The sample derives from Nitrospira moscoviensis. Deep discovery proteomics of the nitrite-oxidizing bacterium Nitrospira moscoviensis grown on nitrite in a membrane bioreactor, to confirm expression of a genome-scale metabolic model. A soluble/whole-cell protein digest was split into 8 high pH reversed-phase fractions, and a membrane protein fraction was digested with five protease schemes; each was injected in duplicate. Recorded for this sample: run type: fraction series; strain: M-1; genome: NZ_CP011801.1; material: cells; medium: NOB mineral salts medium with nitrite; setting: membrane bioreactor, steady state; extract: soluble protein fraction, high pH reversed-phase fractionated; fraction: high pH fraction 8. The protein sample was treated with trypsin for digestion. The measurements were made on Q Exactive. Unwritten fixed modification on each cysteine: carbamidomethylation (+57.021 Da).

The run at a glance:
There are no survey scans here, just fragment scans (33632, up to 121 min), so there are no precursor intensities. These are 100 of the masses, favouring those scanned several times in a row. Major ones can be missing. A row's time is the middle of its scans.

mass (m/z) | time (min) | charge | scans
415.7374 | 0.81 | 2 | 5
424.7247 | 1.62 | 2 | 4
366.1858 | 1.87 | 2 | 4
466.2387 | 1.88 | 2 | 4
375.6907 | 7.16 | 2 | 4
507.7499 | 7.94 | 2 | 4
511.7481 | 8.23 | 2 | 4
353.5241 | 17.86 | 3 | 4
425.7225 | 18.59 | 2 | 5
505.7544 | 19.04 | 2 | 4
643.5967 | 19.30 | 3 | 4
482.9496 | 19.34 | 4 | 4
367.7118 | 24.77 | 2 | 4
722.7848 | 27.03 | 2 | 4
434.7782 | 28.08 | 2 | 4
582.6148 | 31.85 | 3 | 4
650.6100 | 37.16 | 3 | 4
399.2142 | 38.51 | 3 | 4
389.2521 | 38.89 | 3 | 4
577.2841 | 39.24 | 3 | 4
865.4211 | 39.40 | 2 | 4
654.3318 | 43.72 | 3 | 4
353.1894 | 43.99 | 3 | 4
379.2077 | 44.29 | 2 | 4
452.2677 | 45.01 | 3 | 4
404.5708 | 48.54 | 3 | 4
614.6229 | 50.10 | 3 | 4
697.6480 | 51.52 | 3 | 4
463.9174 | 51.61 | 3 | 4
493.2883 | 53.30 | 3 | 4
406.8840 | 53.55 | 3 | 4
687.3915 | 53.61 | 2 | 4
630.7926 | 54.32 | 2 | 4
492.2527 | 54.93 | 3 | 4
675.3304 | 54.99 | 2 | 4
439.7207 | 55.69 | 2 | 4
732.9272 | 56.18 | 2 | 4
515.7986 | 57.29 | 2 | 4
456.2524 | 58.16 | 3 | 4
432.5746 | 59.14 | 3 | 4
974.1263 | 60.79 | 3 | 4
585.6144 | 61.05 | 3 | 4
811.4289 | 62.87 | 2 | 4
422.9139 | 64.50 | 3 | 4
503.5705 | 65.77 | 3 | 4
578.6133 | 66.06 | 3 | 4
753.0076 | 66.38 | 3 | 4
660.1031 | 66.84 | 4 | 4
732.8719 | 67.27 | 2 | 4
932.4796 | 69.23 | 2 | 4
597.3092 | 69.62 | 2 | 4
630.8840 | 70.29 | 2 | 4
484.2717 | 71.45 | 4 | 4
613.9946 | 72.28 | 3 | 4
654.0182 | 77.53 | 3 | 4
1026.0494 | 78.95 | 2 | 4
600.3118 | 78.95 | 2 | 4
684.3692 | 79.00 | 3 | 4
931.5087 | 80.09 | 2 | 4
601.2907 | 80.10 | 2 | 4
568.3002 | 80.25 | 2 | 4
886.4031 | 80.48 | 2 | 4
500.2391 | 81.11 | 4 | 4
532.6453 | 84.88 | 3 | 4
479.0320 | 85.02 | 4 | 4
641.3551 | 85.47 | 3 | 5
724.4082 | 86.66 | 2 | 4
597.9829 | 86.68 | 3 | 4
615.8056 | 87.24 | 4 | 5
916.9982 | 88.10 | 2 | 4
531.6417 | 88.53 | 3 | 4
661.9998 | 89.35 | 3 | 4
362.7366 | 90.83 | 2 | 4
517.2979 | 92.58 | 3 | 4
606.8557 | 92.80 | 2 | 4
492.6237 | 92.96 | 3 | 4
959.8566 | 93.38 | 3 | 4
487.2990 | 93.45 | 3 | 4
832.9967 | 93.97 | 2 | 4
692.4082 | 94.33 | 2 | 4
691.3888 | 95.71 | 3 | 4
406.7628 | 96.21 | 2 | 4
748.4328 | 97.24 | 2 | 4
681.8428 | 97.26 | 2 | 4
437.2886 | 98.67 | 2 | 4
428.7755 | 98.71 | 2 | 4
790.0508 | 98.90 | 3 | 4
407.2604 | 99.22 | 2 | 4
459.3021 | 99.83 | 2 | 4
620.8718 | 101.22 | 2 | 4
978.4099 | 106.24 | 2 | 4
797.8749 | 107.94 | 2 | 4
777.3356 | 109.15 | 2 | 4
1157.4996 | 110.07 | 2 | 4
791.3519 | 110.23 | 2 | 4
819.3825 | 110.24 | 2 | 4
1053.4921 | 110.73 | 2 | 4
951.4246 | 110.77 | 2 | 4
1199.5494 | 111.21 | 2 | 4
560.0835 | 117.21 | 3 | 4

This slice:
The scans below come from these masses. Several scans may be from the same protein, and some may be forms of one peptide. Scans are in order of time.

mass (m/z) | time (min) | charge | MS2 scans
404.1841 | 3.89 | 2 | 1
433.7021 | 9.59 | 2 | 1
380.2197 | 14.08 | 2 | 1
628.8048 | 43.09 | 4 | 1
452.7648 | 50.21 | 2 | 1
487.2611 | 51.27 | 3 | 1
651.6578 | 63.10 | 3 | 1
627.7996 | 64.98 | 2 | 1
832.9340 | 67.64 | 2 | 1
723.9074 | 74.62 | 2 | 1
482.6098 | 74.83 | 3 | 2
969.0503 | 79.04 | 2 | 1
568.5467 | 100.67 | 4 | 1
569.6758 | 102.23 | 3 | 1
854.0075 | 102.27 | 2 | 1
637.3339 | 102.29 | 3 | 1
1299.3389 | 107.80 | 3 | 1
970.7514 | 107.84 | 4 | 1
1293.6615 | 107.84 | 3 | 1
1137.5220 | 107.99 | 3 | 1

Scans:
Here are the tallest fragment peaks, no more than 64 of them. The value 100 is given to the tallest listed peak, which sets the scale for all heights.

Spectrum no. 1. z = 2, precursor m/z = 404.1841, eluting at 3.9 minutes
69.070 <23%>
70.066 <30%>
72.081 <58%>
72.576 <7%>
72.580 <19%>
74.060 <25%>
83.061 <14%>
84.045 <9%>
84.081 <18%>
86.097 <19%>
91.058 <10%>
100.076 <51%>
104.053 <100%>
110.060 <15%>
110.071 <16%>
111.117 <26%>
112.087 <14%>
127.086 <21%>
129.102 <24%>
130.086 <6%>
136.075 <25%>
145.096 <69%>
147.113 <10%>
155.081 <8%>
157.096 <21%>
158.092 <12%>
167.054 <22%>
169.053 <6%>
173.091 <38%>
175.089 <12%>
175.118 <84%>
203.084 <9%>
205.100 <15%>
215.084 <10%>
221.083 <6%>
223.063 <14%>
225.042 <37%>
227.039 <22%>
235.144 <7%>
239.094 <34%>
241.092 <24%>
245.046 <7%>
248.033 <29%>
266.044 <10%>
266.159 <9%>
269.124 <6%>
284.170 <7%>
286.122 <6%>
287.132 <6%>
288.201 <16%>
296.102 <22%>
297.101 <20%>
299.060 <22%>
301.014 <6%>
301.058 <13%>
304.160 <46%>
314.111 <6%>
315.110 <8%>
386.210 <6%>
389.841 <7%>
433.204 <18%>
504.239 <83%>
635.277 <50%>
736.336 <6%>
Shortlist:
- ATMAEER (very high)
Interpreted peaks:
74.060	imm T
84.045	imm E-H2O
104.053	imm M
112.087	imm R-NH3
145.096	a2
155.081	b2-H2O
158.092	y1-NH3
173.091	b2
175.118	y1
286.122	b3-H2O
287.132	y2-NH3
304.160	y2
433.204	y3
504.239	y4
635.277	y5

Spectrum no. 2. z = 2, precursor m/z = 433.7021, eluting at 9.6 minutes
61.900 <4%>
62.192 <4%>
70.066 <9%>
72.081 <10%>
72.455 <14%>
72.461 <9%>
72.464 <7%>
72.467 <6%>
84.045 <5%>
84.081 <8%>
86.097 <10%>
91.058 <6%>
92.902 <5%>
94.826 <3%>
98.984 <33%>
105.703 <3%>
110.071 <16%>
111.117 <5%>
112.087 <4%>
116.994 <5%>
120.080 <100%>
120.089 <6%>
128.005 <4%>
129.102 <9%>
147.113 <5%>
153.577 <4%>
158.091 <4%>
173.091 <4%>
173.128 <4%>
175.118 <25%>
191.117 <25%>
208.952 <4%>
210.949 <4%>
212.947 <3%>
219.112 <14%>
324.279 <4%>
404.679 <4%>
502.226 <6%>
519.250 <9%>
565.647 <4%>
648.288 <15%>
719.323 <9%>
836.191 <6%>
Shortlist:
- FAEQTDR (very high)
Interpreted peaks:
84.045	imm E-H2O
112.087	imm R-NH3
120.080	imm F
158.091	y1-NH3
175.118	y1
191.117	a2
219.112	b2
502.226	y4-NH3
519.250	y4
648.288	y5
719.323	y6

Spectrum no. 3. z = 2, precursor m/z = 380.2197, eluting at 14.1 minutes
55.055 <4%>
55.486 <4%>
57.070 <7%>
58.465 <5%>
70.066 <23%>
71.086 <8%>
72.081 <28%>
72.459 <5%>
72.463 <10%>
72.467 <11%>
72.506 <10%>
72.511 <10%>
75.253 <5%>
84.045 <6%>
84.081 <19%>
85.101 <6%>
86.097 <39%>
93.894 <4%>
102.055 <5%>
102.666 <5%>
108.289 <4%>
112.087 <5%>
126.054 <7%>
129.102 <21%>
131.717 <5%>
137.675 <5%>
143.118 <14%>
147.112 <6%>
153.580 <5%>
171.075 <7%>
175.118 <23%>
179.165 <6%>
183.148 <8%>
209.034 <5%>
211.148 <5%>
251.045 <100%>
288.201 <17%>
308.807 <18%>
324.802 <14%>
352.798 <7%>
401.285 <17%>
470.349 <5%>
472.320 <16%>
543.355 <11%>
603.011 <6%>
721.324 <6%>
Shortlist:
- ESAAIIR (very high)
Interpreted peaks:
84.045	imm E-H2O
86.097	imm L/I
102.055	a1
112.087	imm R-NH3
175.118	y1
288.201	y2
401.285	y3
472.320	y4
543.355	y5

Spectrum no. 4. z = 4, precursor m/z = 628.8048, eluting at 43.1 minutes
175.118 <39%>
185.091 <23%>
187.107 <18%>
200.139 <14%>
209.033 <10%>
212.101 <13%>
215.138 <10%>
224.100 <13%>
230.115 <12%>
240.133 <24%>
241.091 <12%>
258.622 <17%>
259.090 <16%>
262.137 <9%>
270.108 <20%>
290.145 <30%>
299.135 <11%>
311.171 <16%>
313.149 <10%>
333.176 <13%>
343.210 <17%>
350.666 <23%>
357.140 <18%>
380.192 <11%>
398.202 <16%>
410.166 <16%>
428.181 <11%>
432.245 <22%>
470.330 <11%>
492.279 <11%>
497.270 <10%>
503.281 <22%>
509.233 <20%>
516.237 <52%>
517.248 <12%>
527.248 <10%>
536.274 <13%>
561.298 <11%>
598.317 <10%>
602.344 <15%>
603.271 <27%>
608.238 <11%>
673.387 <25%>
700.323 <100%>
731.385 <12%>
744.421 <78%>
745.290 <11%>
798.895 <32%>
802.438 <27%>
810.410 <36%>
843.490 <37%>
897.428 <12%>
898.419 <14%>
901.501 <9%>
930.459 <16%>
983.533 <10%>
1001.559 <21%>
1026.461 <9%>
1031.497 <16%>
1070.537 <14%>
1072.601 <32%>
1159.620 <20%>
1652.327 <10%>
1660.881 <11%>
Shortlist:
- ESAASVIVLHNHPSGDPTPSPEDR (high)
Interpreted peaks:
175.118	y1
212.101	SAA-H2O internal
230.115	SAA internal
258.622	y4^2+
270.108	b3-H2O
290.145	y2
350.666	y6^2+
357.140	PSGD internal
428.181	b5-H2O
516.237	y4
527.248	b6-H2O
561.298	b11^2+
603.271	y5
700.323	y6
798.895	b16-H2O^2+
898.419	y8

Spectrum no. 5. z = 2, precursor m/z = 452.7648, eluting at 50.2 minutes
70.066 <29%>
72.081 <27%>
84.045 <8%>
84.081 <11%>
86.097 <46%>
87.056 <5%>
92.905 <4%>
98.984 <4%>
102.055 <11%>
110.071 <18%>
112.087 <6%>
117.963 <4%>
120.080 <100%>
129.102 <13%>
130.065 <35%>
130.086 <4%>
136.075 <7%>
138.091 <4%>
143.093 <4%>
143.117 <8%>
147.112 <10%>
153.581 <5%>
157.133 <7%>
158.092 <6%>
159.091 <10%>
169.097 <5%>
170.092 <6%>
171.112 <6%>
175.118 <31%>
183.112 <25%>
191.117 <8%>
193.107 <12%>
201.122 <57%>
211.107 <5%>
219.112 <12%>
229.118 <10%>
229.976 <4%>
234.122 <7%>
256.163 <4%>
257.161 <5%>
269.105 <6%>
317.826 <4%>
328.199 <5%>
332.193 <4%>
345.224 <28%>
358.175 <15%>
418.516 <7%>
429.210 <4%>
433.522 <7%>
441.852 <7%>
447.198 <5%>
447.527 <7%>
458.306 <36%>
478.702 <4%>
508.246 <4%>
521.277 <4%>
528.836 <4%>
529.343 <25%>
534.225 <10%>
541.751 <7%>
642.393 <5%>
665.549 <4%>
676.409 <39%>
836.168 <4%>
Shortlist:
- EVFALAVR (very high)
Interpreted peaks:
72.081	imm V
84.045	imm E-H2O
86.097	imm L/I
102.055	a1
112.087	imm R-NH3
120.080	imm F
143.117	AV-CO internal
158.092	y1-NH3
171.112	AV internal
175.118	y1
191.117	FA-CO internal
201.122	a2
211.107	b2-H2O
219.112	FA internal
229.118	b2
256.163	ALA internal
257.161	y2-NH3
328.199	y3-NH3
332.193	FAL internal
345.224	y3
358.175	b3-H2O
429.210	b4-H2O
458.306	y4
529.343	y5
676.409	y6

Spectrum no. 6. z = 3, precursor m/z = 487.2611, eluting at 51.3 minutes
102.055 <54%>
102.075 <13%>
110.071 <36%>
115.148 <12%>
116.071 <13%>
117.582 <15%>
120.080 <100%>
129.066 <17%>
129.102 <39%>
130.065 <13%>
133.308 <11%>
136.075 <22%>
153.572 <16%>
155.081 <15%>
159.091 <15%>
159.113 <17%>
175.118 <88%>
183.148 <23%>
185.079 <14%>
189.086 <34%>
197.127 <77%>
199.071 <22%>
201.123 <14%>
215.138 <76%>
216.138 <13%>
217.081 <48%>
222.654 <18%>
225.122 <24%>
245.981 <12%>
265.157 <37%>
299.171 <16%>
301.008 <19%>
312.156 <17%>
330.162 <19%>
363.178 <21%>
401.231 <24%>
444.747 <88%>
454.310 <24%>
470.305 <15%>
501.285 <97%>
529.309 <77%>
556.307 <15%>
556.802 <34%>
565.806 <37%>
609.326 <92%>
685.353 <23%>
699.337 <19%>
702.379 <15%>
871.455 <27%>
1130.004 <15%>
Shortlist:
- ELSELSVEELRR (very high)
Interpreted peaks:
102.055	a1
175.118	y1
189.086	SE-CO internal
199.071	SE-H2O internal
201.123	LS internal
215.138	a2
217.081	SE internal
222.654	y3^2+
225.122	b2-H2O
312.156	b3-H2O
330.162	b3
401.231	y6^2+
444.747	y7^2+
501.285	y8^2+
556.307	y4-NH3
556.802	y9-H2O^2+
565.806	y9^2+
609.326	y10^2+
685.353	y5-NH3
702.379	y5
871.455	y7-NH3

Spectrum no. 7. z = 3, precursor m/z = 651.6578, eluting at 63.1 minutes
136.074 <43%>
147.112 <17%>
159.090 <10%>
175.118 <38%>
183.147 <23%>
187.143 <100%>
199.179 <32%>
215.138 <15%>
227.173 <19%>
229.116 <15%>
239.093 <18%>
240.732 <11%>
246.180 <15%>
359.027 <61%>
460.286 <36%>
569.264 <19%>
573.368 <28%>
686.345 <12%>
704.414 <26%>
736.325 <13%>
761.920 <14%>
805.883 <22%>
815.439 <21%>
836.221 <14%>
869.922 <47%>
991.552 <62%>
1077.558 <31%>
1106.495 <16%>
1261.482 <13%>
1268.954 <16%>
Shortlist:
- TIQAERGDCFAMIVVSR (high)
Interpreted peaks:
175.118	y1
187.143	a2
215.138	b2
460.286	y4
573.368	y5
704.414	y6
805.883	y14^2+
869.922	y15^2+

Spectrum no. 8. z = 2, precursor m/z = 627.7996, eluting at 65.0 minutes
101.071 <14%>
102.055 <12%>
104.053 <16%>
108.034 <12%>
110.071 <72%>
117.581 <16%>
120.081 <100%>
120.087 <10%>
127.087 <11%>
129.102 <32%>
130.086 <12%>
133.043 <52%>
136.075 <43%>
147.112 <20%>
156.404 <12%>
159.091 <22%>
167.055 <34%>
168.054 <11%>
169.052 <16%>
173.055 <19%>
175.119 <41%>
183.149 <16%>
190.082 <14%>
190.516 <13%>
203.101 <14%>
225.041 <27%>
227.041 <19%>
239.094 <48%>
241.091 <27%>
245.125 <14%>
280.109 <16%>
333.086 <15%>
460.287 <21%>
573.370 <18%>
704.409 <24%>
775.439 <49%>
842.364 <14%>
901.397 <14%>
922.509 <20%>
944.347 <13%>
Compared with scan 7, the neutral mass is about 698.37 Da lighter. The peaks in common include scan 7's y1, y4, y5 and y6.
Shortlist:
- GDCFAMIVVSR (very high)
Interpreted peaks:
104.053	imm M
120.081	imm F
133.043	imm C(cam)
173.055	b2
175.119	y1
245.125	y2-NH3
333.086	b3
460.287	y4
573.370	y5
704.409	y6
775.439	y7
922.509	y8

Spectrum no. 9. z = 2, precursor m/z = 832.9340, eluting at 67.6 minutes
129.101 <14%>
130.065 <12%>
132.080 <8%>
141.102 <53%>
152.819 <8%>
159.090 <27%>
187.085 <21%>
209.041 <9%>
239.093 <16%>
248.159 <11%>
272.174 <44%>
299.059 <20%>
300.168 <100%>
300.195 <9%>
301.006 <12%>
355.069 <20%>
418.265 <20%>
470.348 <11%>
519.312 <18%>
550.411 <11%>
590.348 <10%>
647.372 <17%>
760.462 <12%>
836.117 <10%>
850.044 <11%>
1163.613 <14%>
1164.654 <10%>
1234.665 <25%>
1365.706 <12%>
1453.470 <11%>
Shortlist:
- LWMASGTGTLGATGITK (very high)
Interpreted peaks:
129.101	y1-H2O
159.090	imm W
248.159	y2
272.174	a2
300.168	b2
418.265	y4
519.312	y5
590.348	y6
647.372	y7
760.462	y8
1163.613	y13
1234.665	y14
1365.706	y15

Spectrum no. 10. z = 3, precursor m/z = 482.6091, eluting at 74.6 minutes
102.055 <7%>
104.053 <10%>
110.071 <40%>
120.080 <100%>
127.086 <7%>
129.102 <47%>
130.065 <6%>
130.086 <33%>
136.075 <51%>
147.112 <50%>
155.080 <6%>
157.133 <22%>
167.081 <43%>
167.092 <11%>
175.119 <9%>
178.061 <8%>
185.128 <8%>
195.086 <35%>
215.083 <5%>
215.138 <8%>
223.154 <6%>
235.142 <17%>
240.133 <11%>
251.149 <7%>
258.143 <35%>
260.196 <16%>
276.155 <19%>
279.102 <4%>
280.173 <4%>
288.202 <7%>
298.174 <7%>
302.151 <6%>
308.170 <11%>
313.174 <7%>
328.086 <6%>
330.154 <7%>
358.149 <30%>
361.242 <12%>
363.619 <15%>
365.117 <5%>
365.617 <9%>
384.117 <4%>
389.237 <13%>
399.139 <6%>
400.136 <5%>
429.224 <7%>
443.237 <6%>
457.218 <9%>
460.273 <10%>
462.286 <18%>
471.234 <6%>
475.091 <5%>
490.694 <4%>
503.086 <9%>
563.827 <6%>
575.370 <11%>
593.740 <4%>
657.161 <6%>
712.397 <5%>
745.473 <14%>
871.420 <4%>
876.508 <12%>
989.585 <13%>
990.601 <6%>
Shortlist:
- VYGHLMGLLTTLK (very high)
Interpreted peaks:
104.053	imm M
110.071	imm H
129.102	y1-H2O
130.086	y1-NH3
136.075	imm Y
147.112	y1
235.142	a2
260.196	y2
302.151	b3-H2O
308.170	GHL internal
358.149	YGH internal
361.242	y3
457.218	b4
462.286	y4
563.827	y10^2+
575.370	y5
745.473	y7
876.508	y8
989.585	y9

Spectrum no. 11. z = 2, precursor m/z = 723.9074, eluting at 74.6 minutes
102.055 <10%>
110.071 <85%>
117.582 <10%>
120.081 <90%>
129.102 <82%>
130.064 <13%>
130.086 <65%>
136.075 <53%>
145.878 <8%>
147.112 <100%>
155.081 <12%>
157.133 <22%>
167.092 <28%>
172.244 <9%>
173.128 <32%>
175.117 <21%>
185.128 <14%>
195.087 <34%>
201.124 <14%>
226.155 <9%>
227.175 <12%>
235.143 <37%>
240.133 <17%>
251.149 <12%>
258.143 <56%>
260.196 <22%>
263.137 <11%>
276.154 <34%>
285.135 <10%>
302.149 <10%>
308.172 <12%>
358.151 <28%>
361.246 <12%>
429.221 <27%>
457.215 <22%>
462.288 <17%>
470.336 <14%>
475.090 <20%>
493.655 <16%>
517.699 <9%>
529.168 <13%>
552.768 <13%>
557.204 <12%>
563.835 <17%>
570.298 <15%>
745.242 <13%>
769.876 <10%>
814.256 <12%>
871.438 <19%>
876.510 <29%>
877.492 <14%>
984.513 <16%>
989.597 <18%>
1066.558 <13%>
Shortlist:
- VYGHLMGLLTTLK isolated at M+1 (high)
Interpreted peaks:
110.071	imm H
129.102	y1-H2O
130.086	y1-NH3
136.075	imm Y
147.112	y1
167.092	GH-CO internal
195.087	GH internal
227.175	LL internal
235.143	a2
251.149	HL internal
260.196	y2
263.137	b2
302.149	b3-H2O
308.172	GHL internal
358.151	YGH internal
361.246	y3
429.221	a4
457.215	b4
462.288	y4
563.835	y10^2+
570.298	b5
871.438	b8
876.510	y8
989.597	y9

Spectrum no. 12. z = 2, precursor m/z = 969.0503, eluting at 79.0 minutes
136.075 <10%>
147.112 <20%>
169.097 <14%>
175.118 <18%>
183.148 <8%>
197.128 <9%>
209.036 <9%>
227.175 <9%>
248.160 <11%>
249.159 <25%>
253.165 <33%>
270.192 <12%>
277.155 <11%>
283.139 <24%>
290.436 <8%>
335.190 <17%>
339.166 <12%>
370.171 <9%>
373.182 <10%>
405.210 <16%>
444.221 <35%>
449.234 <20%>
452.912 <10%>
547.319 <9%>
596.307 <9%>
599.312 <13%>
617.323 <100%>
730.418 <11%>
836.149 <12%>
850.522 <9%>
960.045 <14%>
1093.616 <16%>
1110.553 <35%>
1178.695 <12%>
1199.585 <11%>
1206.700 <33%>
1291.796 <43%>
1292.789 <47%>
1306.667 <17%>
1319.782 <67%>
Shortlist: unknown

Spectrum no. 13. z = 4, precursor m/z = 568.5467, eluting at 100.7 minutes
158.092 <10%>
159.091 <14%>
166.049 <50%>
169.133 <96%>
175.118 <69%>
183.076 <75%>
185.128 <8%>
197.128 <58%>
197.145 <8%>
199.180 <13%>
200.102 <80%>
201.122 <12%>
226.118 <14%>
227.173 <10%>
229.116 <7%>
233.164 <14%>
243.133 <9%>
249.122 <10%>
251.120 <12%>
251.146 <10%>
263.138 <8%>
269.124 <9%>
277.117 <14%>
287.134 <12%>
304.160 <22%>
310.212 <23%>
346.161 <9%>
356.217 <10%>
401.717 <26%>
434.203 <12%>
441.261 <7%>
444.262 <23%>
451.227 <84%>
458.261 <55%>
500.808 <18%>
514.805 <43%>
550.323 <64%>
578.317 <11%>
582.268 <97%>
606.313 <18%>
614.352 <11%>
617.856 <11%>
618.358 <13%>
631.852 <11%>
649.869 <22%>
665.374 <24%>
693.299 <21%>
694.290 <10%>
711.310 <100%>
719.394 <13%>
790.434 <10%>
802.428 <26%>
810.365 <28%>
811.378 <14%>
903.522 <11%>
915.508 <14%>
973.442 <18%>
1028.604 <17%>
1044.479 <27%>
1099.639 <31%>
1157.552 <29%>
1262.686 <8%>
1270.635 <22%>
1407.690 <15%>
Shortlist:
- AQPVLFAHHLLAYVEMFER (very high)
Interpreted peaks:
158.092	y1-NH3
169.133	PV-CO internal
175.118	y1
183.076	b2-NH3
185.128	LA internal
197.128	PV internal
199.180	LL-CO internal
200.102	b2
201.122	VE-CO internal
226.118	y3^2+
227.173	LL internal
229.116	VE internal
249.122	FE-CO internal
263.138	YV internal
277.117	FE internal
287.134	y2-NH3
304.160	y2
310.212	PVL internal
346.161	AHH internal
434.203	y3-NH3
451.227	y3
582.268	y4
614.352	b11^2+
649.869	b12^2+
665.374	PVLFAH internal
693.299	y5-H2O
694.290	y5-NH3
711.310	y5
973.442	y7
1044.479	y8
1157.552	y9
1270.635	y10

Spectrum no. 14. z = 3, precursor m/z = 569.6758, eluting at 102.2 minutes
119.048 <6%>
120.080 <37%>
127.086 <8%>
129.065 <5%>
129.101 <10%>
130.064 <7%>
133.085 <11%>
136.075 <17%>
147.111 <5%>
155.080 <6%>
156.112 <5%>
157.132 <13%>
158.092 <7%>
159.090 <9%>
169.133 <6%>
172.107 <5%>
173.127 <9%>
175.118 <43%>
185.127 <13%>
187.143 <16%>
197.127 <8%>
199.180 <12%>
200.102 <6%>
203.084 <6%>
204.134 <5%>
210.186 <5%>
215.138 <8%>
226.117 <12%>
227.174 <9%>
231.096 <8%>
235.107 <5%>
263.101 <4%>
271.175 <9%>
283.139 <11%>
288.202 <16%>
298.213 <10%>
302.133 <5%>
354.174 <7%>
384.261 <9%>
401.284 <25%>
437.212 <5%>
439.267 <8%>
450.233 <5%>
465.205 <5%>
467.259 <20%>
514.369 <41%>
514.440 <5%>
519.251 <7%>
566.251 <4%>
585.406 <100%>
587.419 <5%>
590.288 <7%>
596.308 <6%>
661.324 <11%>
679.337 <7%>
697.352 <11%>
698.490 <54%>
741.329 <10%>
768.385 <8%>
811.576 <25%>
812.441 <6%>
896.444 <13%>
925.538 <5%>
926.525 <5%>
Shortlist:
- GPQALTEAQLLAILLR (very high)
Interpreted peaks:
127.086	a2
155.080	b2
157.132	AL-CO internal
158.092	y1-NH3
172.107	QA-CO internal
175.118	y1
185.127	AL internal
187.143	LT-CO internal
197.127	LT-H2O internal
199.180	LL-CO internal
200.102	QA internal
215.138	LT internal
226.117	PQ internal
227.174	LL internal
231.096	TE internal
271.175	y2-NH3
283.139	b3
288.202	y2
298.213	LLA internal
302.133	TEA internal
354.174	b4
384.261	y3-NH3
401.284	y3
439.267	a5
450.233	b5-NH3
467.259	b5
514.369	y4
585.406	y5
679.337	b7-H2O
697.352	b7
698.490	y6
768.385	b8
811.576	y7
896.444	b9
Probably co-isolated: RPEWGDLATTVAMALAASEQR (4+, m/z 569.04): y4 519.251, y5 590.288, y6 661.324, b6 741.329

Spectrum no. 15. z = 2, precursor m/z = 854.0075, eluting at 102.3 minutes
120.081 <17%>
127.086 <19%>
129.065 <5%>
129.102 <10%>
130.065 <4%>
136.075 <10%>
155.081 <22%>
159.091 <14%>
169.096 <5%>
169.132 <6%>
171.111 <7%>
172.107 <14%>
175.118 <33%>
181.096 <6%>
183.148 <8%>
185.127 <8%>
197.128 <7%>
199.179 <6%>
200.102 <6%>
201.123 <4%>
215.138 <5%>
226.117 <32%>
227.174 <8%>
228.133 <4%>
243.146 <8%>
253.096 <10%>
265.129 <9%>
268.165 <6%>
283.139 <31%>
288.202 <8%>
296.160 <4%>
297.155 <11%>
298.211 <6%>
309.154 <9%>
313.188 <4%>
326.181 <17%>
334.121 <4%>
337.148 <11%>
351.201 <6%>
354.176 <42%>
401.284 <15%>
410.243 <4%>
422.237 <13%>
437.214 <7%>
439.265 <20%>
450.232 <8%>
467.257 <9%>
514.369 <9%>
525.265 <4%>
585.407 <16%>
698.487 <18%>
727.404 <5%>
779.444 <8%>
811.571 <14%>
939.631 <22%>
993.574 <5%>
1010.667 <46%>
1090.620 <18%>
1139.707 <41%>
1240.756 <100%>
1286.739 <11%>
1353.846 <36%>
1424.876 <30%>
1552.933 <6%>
Same neutral mass as scan 14, at another charge and at about the same time. The peaks in common include scan 14's b5, y1, y2, y3, y4, y5, y6 and y7.
Shortlist:
- GPQALTEAQLLAILLR (very high)
Interpreted peaks:
127.086	a2
155.081	b2
172.107	QA-CO internal
175.118	y1
185.127	AL internal
197.128	LT-H2O internal
199.179	LL-CO internal
200.102	QA internal
215.138	LT internal
226.117	PQ internal
227.174	LL internal
265.129	b3-H2O
283.139	b3
288.202	y2
297.155	PQA internal
298.211	LLA internal
313.188	QAL internal
326.181	a4
337.148	b4-NH3
354.176	b4
401.284	y3
439.265	a5
450.232	b5-NH3
467.257	b5
514.369	y4
585.407	y5
698.487	y6
811.571	y7
939.631	y8
1010.667	y9
1139.707	y10
1240.756	y11
1353.846	y12
1424.876	y13
1552.933	y14

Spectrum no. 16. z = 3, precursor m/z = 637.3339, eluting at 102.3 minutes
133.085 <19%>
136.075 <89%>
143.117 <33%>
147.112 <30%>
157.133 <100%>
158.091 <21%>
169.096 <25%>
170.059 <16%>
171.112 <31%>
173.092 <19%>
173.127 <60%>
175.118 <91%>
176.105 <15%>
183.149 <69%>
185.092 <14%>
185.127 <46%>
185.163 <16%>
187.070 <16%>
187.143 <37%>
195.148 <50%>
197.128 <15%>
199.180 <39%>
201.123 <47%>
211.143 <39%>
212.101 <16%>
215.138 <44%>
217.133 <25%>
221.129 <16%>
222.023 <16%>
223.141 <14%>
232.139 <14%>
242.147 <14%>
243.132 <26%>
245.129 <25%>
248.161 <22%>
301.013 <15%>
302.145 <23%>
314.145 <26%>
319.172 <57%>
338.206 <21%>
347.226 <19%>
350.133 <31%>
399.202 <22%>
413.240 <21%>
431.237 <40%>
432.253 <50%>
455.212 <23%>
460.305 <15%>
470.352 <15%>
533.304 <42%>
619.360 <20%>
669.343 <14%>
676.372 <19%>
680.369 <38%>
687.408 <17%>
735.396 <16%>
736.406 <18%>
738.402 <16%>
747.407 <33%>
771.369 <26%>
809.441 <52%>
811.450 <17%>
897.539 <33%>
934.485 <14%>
Shortlist:
- ALSGGGMLATEIADYLVTK (high)
Interpreted peaks:
136.075	imm Y
147.112	y1
157.133	a2
185.127	b2
248.161	y2
347.226	y3
350.133	ADY internal
460.305	y4
669.343	b8-H2O
738.402	y6
809.441	y7

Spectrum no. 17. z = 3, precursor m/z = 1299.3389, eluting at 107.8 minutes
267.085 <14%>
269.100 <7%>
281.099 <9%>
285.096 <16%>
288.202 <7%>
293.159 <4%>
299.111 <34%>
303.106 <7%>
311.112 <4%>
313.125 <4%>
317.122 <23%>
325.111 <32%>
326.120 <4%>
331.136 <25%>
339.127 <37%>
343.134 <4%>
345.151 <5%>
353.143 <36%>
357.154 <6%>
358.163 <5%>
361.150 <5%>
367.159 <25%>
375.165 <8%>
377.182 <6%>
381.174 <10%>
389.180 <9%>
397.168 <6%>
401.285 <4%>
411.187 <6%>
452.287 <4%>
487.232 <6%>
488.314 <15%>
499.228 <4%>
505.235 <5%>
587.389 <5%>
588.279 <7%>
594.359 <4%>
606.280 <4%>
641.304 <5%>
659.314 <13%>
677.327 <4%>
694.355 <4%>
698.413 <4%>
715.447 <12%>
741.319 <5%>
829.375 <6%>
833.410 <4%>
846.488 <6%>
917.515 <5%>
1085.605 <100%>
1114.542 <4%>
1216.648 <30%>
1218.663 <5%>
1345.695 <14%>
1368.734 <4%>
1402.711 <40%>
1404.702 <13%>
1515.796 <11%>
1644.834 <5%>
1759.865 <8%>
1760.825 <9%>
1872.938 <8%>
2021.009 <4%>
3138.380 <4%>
Shortlist:
- GAFTGATASTP[Oxidation]GLIAAAAGGTLFLDELGEMPAAMQVSLLR isolated at M+3 (high)
Interpreted peaks:
288.202	y2
377.182	b4
401.285	y3
487.232	b6-H2O
488.314	y4
499.228	PAAMQ internal
505.235	b6
587.389	y5
588.279	b7-H2O
606.280	b7
659.314	b8-H2O
677.327	b8
698.413	y6-NH3
715.447	y6
846.488	y7
917.515	y8
1085.605	y10
1216.648	y11
1345.695	y12
1402.711	y13
1515.796	y14
1644.834	y15
1759.865	y16
1872.938	y17
2021.009	b23

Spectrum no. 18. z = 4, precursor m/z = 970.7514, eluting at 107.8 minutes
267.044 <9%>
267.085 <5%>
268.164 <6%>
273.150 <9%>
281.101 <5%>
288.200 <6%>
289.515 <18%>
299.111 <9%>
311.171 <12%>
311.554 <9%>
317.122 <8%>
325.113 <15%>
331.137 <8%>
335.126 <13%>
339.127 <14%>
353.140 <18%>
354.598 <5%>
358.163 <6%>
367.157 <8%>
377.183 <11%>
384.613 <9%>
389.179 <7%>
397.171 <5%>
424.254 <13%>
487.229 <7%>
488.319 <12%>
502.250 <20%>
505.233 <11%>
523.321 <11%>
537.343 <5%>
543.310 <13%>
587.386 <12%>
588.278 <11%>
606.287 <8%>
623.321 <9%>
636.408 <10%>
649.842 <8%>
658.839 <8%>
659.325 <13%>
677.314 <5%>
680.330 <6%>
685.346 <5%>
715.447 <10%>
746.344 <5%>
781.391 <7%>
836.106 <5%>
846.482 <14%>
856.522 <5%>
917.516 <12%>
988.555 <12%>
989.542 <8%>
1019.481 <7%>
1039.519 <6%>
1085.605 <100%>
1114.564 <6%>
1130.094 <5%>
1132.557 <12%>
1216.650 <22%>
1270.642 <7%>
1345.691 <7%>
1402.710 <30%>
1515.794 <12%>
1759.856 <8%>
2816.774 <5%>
Shortlist:
- GAFTGATASTPGLIAAAAGGTLFLDELGEMPAAMQVSLLR isolated at M+3 (high)
Interpreted peaks:
268.164	PGL internal
288.200	y2
377.183	b4
487.229	b6-H2O
488.319	y4
505.233	b6
523.321	PGLIAA internal
543.310	y10^2+
587.386	y5
588.278	b7-H2O
606.287	b7
659.325	b8-H2O
677.314	b8
715.447	y6
746.344	b9-H2O
846.482	y7
917.516	y8
988.555	y9
1019.481	b12
1085.605	y10
1114.564	b13-H2O
1132.557	b13
1216.650	y11
1345.691	y12
1402.710	y13
1515.794	y14
1759.856	y16

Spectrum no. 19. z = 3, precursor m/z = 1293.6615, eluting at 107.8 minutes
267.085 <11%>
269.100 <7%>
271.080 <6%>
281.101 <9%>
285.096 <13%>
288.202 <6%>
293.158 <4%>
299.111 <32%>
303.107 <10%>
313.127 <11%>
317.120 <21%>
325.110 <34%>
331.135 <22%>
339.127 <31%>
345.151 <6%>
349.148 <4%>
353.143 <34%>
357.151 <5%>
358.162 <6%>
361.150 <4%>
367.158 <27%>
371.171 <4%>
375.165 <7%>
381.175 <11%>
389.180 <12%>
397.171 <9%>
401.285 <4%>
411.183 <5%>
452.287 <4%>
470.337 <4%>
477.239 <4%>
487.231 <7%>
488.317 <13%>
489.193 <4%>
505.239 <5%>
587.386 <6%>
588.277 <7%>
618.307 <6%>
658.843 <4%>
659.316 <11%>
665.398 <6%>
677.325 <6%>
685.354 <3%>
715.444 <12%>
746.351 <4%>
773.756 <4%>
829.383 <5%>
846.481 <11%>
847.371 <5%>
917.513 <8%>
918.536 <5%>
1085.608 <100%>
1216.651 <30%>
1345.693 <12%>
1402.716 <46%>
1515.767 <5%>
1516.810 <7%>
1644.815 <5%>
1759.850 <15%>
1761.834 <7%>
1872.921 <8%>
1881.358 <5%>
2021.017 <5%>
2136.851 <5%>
Shortlist:
- GAFTGATASTPGLIAAAAGGTLFLDELGEMPAAMQVSLLR isolated at M+2 (high)
Interpreted peaks:
288.202	y2
358.162	LDE internal
371.171	MPAA internal
401.285	y3
452.287	PGLIA internal
487.231	b6-H2O
488.317	y4
505.239	b6
587.386	y5
588.277	b7-H2O
659.316	b8-H2O
677.325	b8
715.444	y6
746.351	b9-H2O
846.481	y7
917.513	y8
1085.608	y10
1216.651	y11
1345.693	y12
1402.716	y13
1759.850	y16

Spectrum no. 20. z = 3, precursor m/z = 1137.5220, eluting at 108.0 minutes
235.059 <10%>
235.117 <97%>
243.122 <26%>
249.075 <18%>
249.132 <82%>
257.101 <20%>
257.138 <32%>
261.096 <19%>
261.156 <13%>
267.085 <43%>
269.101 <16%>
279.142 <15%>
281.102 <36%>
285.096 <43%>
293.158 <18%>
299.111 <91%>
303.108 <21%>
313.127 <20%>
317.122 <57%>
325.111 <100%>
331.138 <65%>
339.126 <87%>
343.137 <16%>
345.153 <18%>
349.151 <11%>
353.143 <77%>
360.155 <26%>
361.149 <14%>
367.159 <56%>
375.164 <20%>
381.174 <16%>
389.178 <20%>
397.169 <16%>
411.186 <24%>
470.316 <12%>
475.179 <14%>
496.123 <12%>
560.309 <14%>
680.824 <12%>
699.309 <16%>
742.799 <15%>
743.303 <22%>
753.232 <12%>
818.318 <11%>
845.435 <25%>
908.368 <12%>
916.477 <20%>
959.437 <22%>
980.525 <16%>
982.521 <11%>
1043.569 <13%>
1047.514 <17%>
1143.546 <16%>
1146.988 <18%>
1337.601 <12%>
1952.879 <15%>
Shortlist: unidentified

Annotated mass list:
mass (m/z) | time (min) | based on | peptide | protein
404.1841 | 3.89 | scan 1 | ATMAEER | cobI
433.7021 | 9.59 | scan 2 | FAEQTDR | argH
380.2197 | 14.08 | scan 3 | ESAAIIR | argH
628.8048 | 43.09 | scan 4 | ESAASVIVLHNHPSGDPTPSPEDR | MPN domain-containing protein (A0A0K2GC03)
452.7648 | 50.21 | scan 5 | EVFALAVR | MPN domain-containing protein (A0A0K2GC03)
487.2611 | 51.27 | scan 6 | ELSELSVEELRR | argH
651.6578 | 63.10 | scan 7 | TIQAERGDCFAMIVVSR | cobI
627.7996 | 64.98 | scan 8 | GDCFAMIVVSR | cobI
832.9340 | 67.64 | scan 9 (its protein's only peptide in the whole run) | LWMASGTGTLGATGITK | Nucleotidyltransferase (A0A0K2GFS5) (rests on one peptide)
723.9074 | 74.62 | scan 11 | VYGHLMGLLTTLK isolated at M+1 | argH
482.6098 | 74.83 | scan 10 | VYGHLMGLLTTLK | argH
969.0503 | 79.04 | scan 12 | not assigned | -
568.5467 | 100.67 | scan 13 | AQPVLFAHHLLAYVEMFER | argH
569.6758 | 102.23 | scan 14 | GPQALTEAQLLAILLR | MPN domain-containing protein (A0A0K2GC03)
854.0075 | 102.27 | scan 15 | GPQALTEAQLLAILLR | MPN domain-containing protein (A0A0K2GC03)
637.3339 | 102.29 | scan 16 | ALSGGGMLATEIADYLVTK | argH
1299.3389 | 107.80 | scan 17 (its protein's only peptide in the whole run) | GAFTGATASTP[Oxidation]GLIAAAAGGTLFLDELGEMPAAMQVSLLR isolated at M+3 | zraR (rests on one peptide)
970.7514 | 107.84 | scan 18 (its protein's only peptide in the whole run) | GAFTGATASTPGLIAAAAGGTLFLDELGEMPAAMQVSLLR isolated at M+3 | zraR (rests on one peptide)
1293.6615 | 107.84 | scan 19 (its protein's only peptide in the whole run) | GAFTGATASTPGLIAAAAGGTLFLDELGEMPAAMQVSLLR isolated at M+2 | zraR (rests on one peptide)
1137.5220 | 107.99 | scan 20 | not assigned | -

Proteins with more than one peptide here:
- Scans 1, 7 and 8: 3 peptides of Precorrin-2 C(20)-methyltransferase (cobI, A0A0K2GAM2). These scans cover residues 207-213 and 220-236 of its 260 residues.
- Scans 2, 3, 6, 10, 11, 13 and 16: 6 peptides of Argininosuccinate lyase (argH, A0A0K2G7A4). These scans cover residues 21-27, 67-73, 172-190, 311-323, 371-389 and 413-424 of its 469 residues.
- Scans 4, 5, 14 and 15: 3 peptides of MPN domain-containing protein (NITMOv2_2056, A0A0K2GC03). These scans cover residues 27-42 and 163-194 of its 237 residues.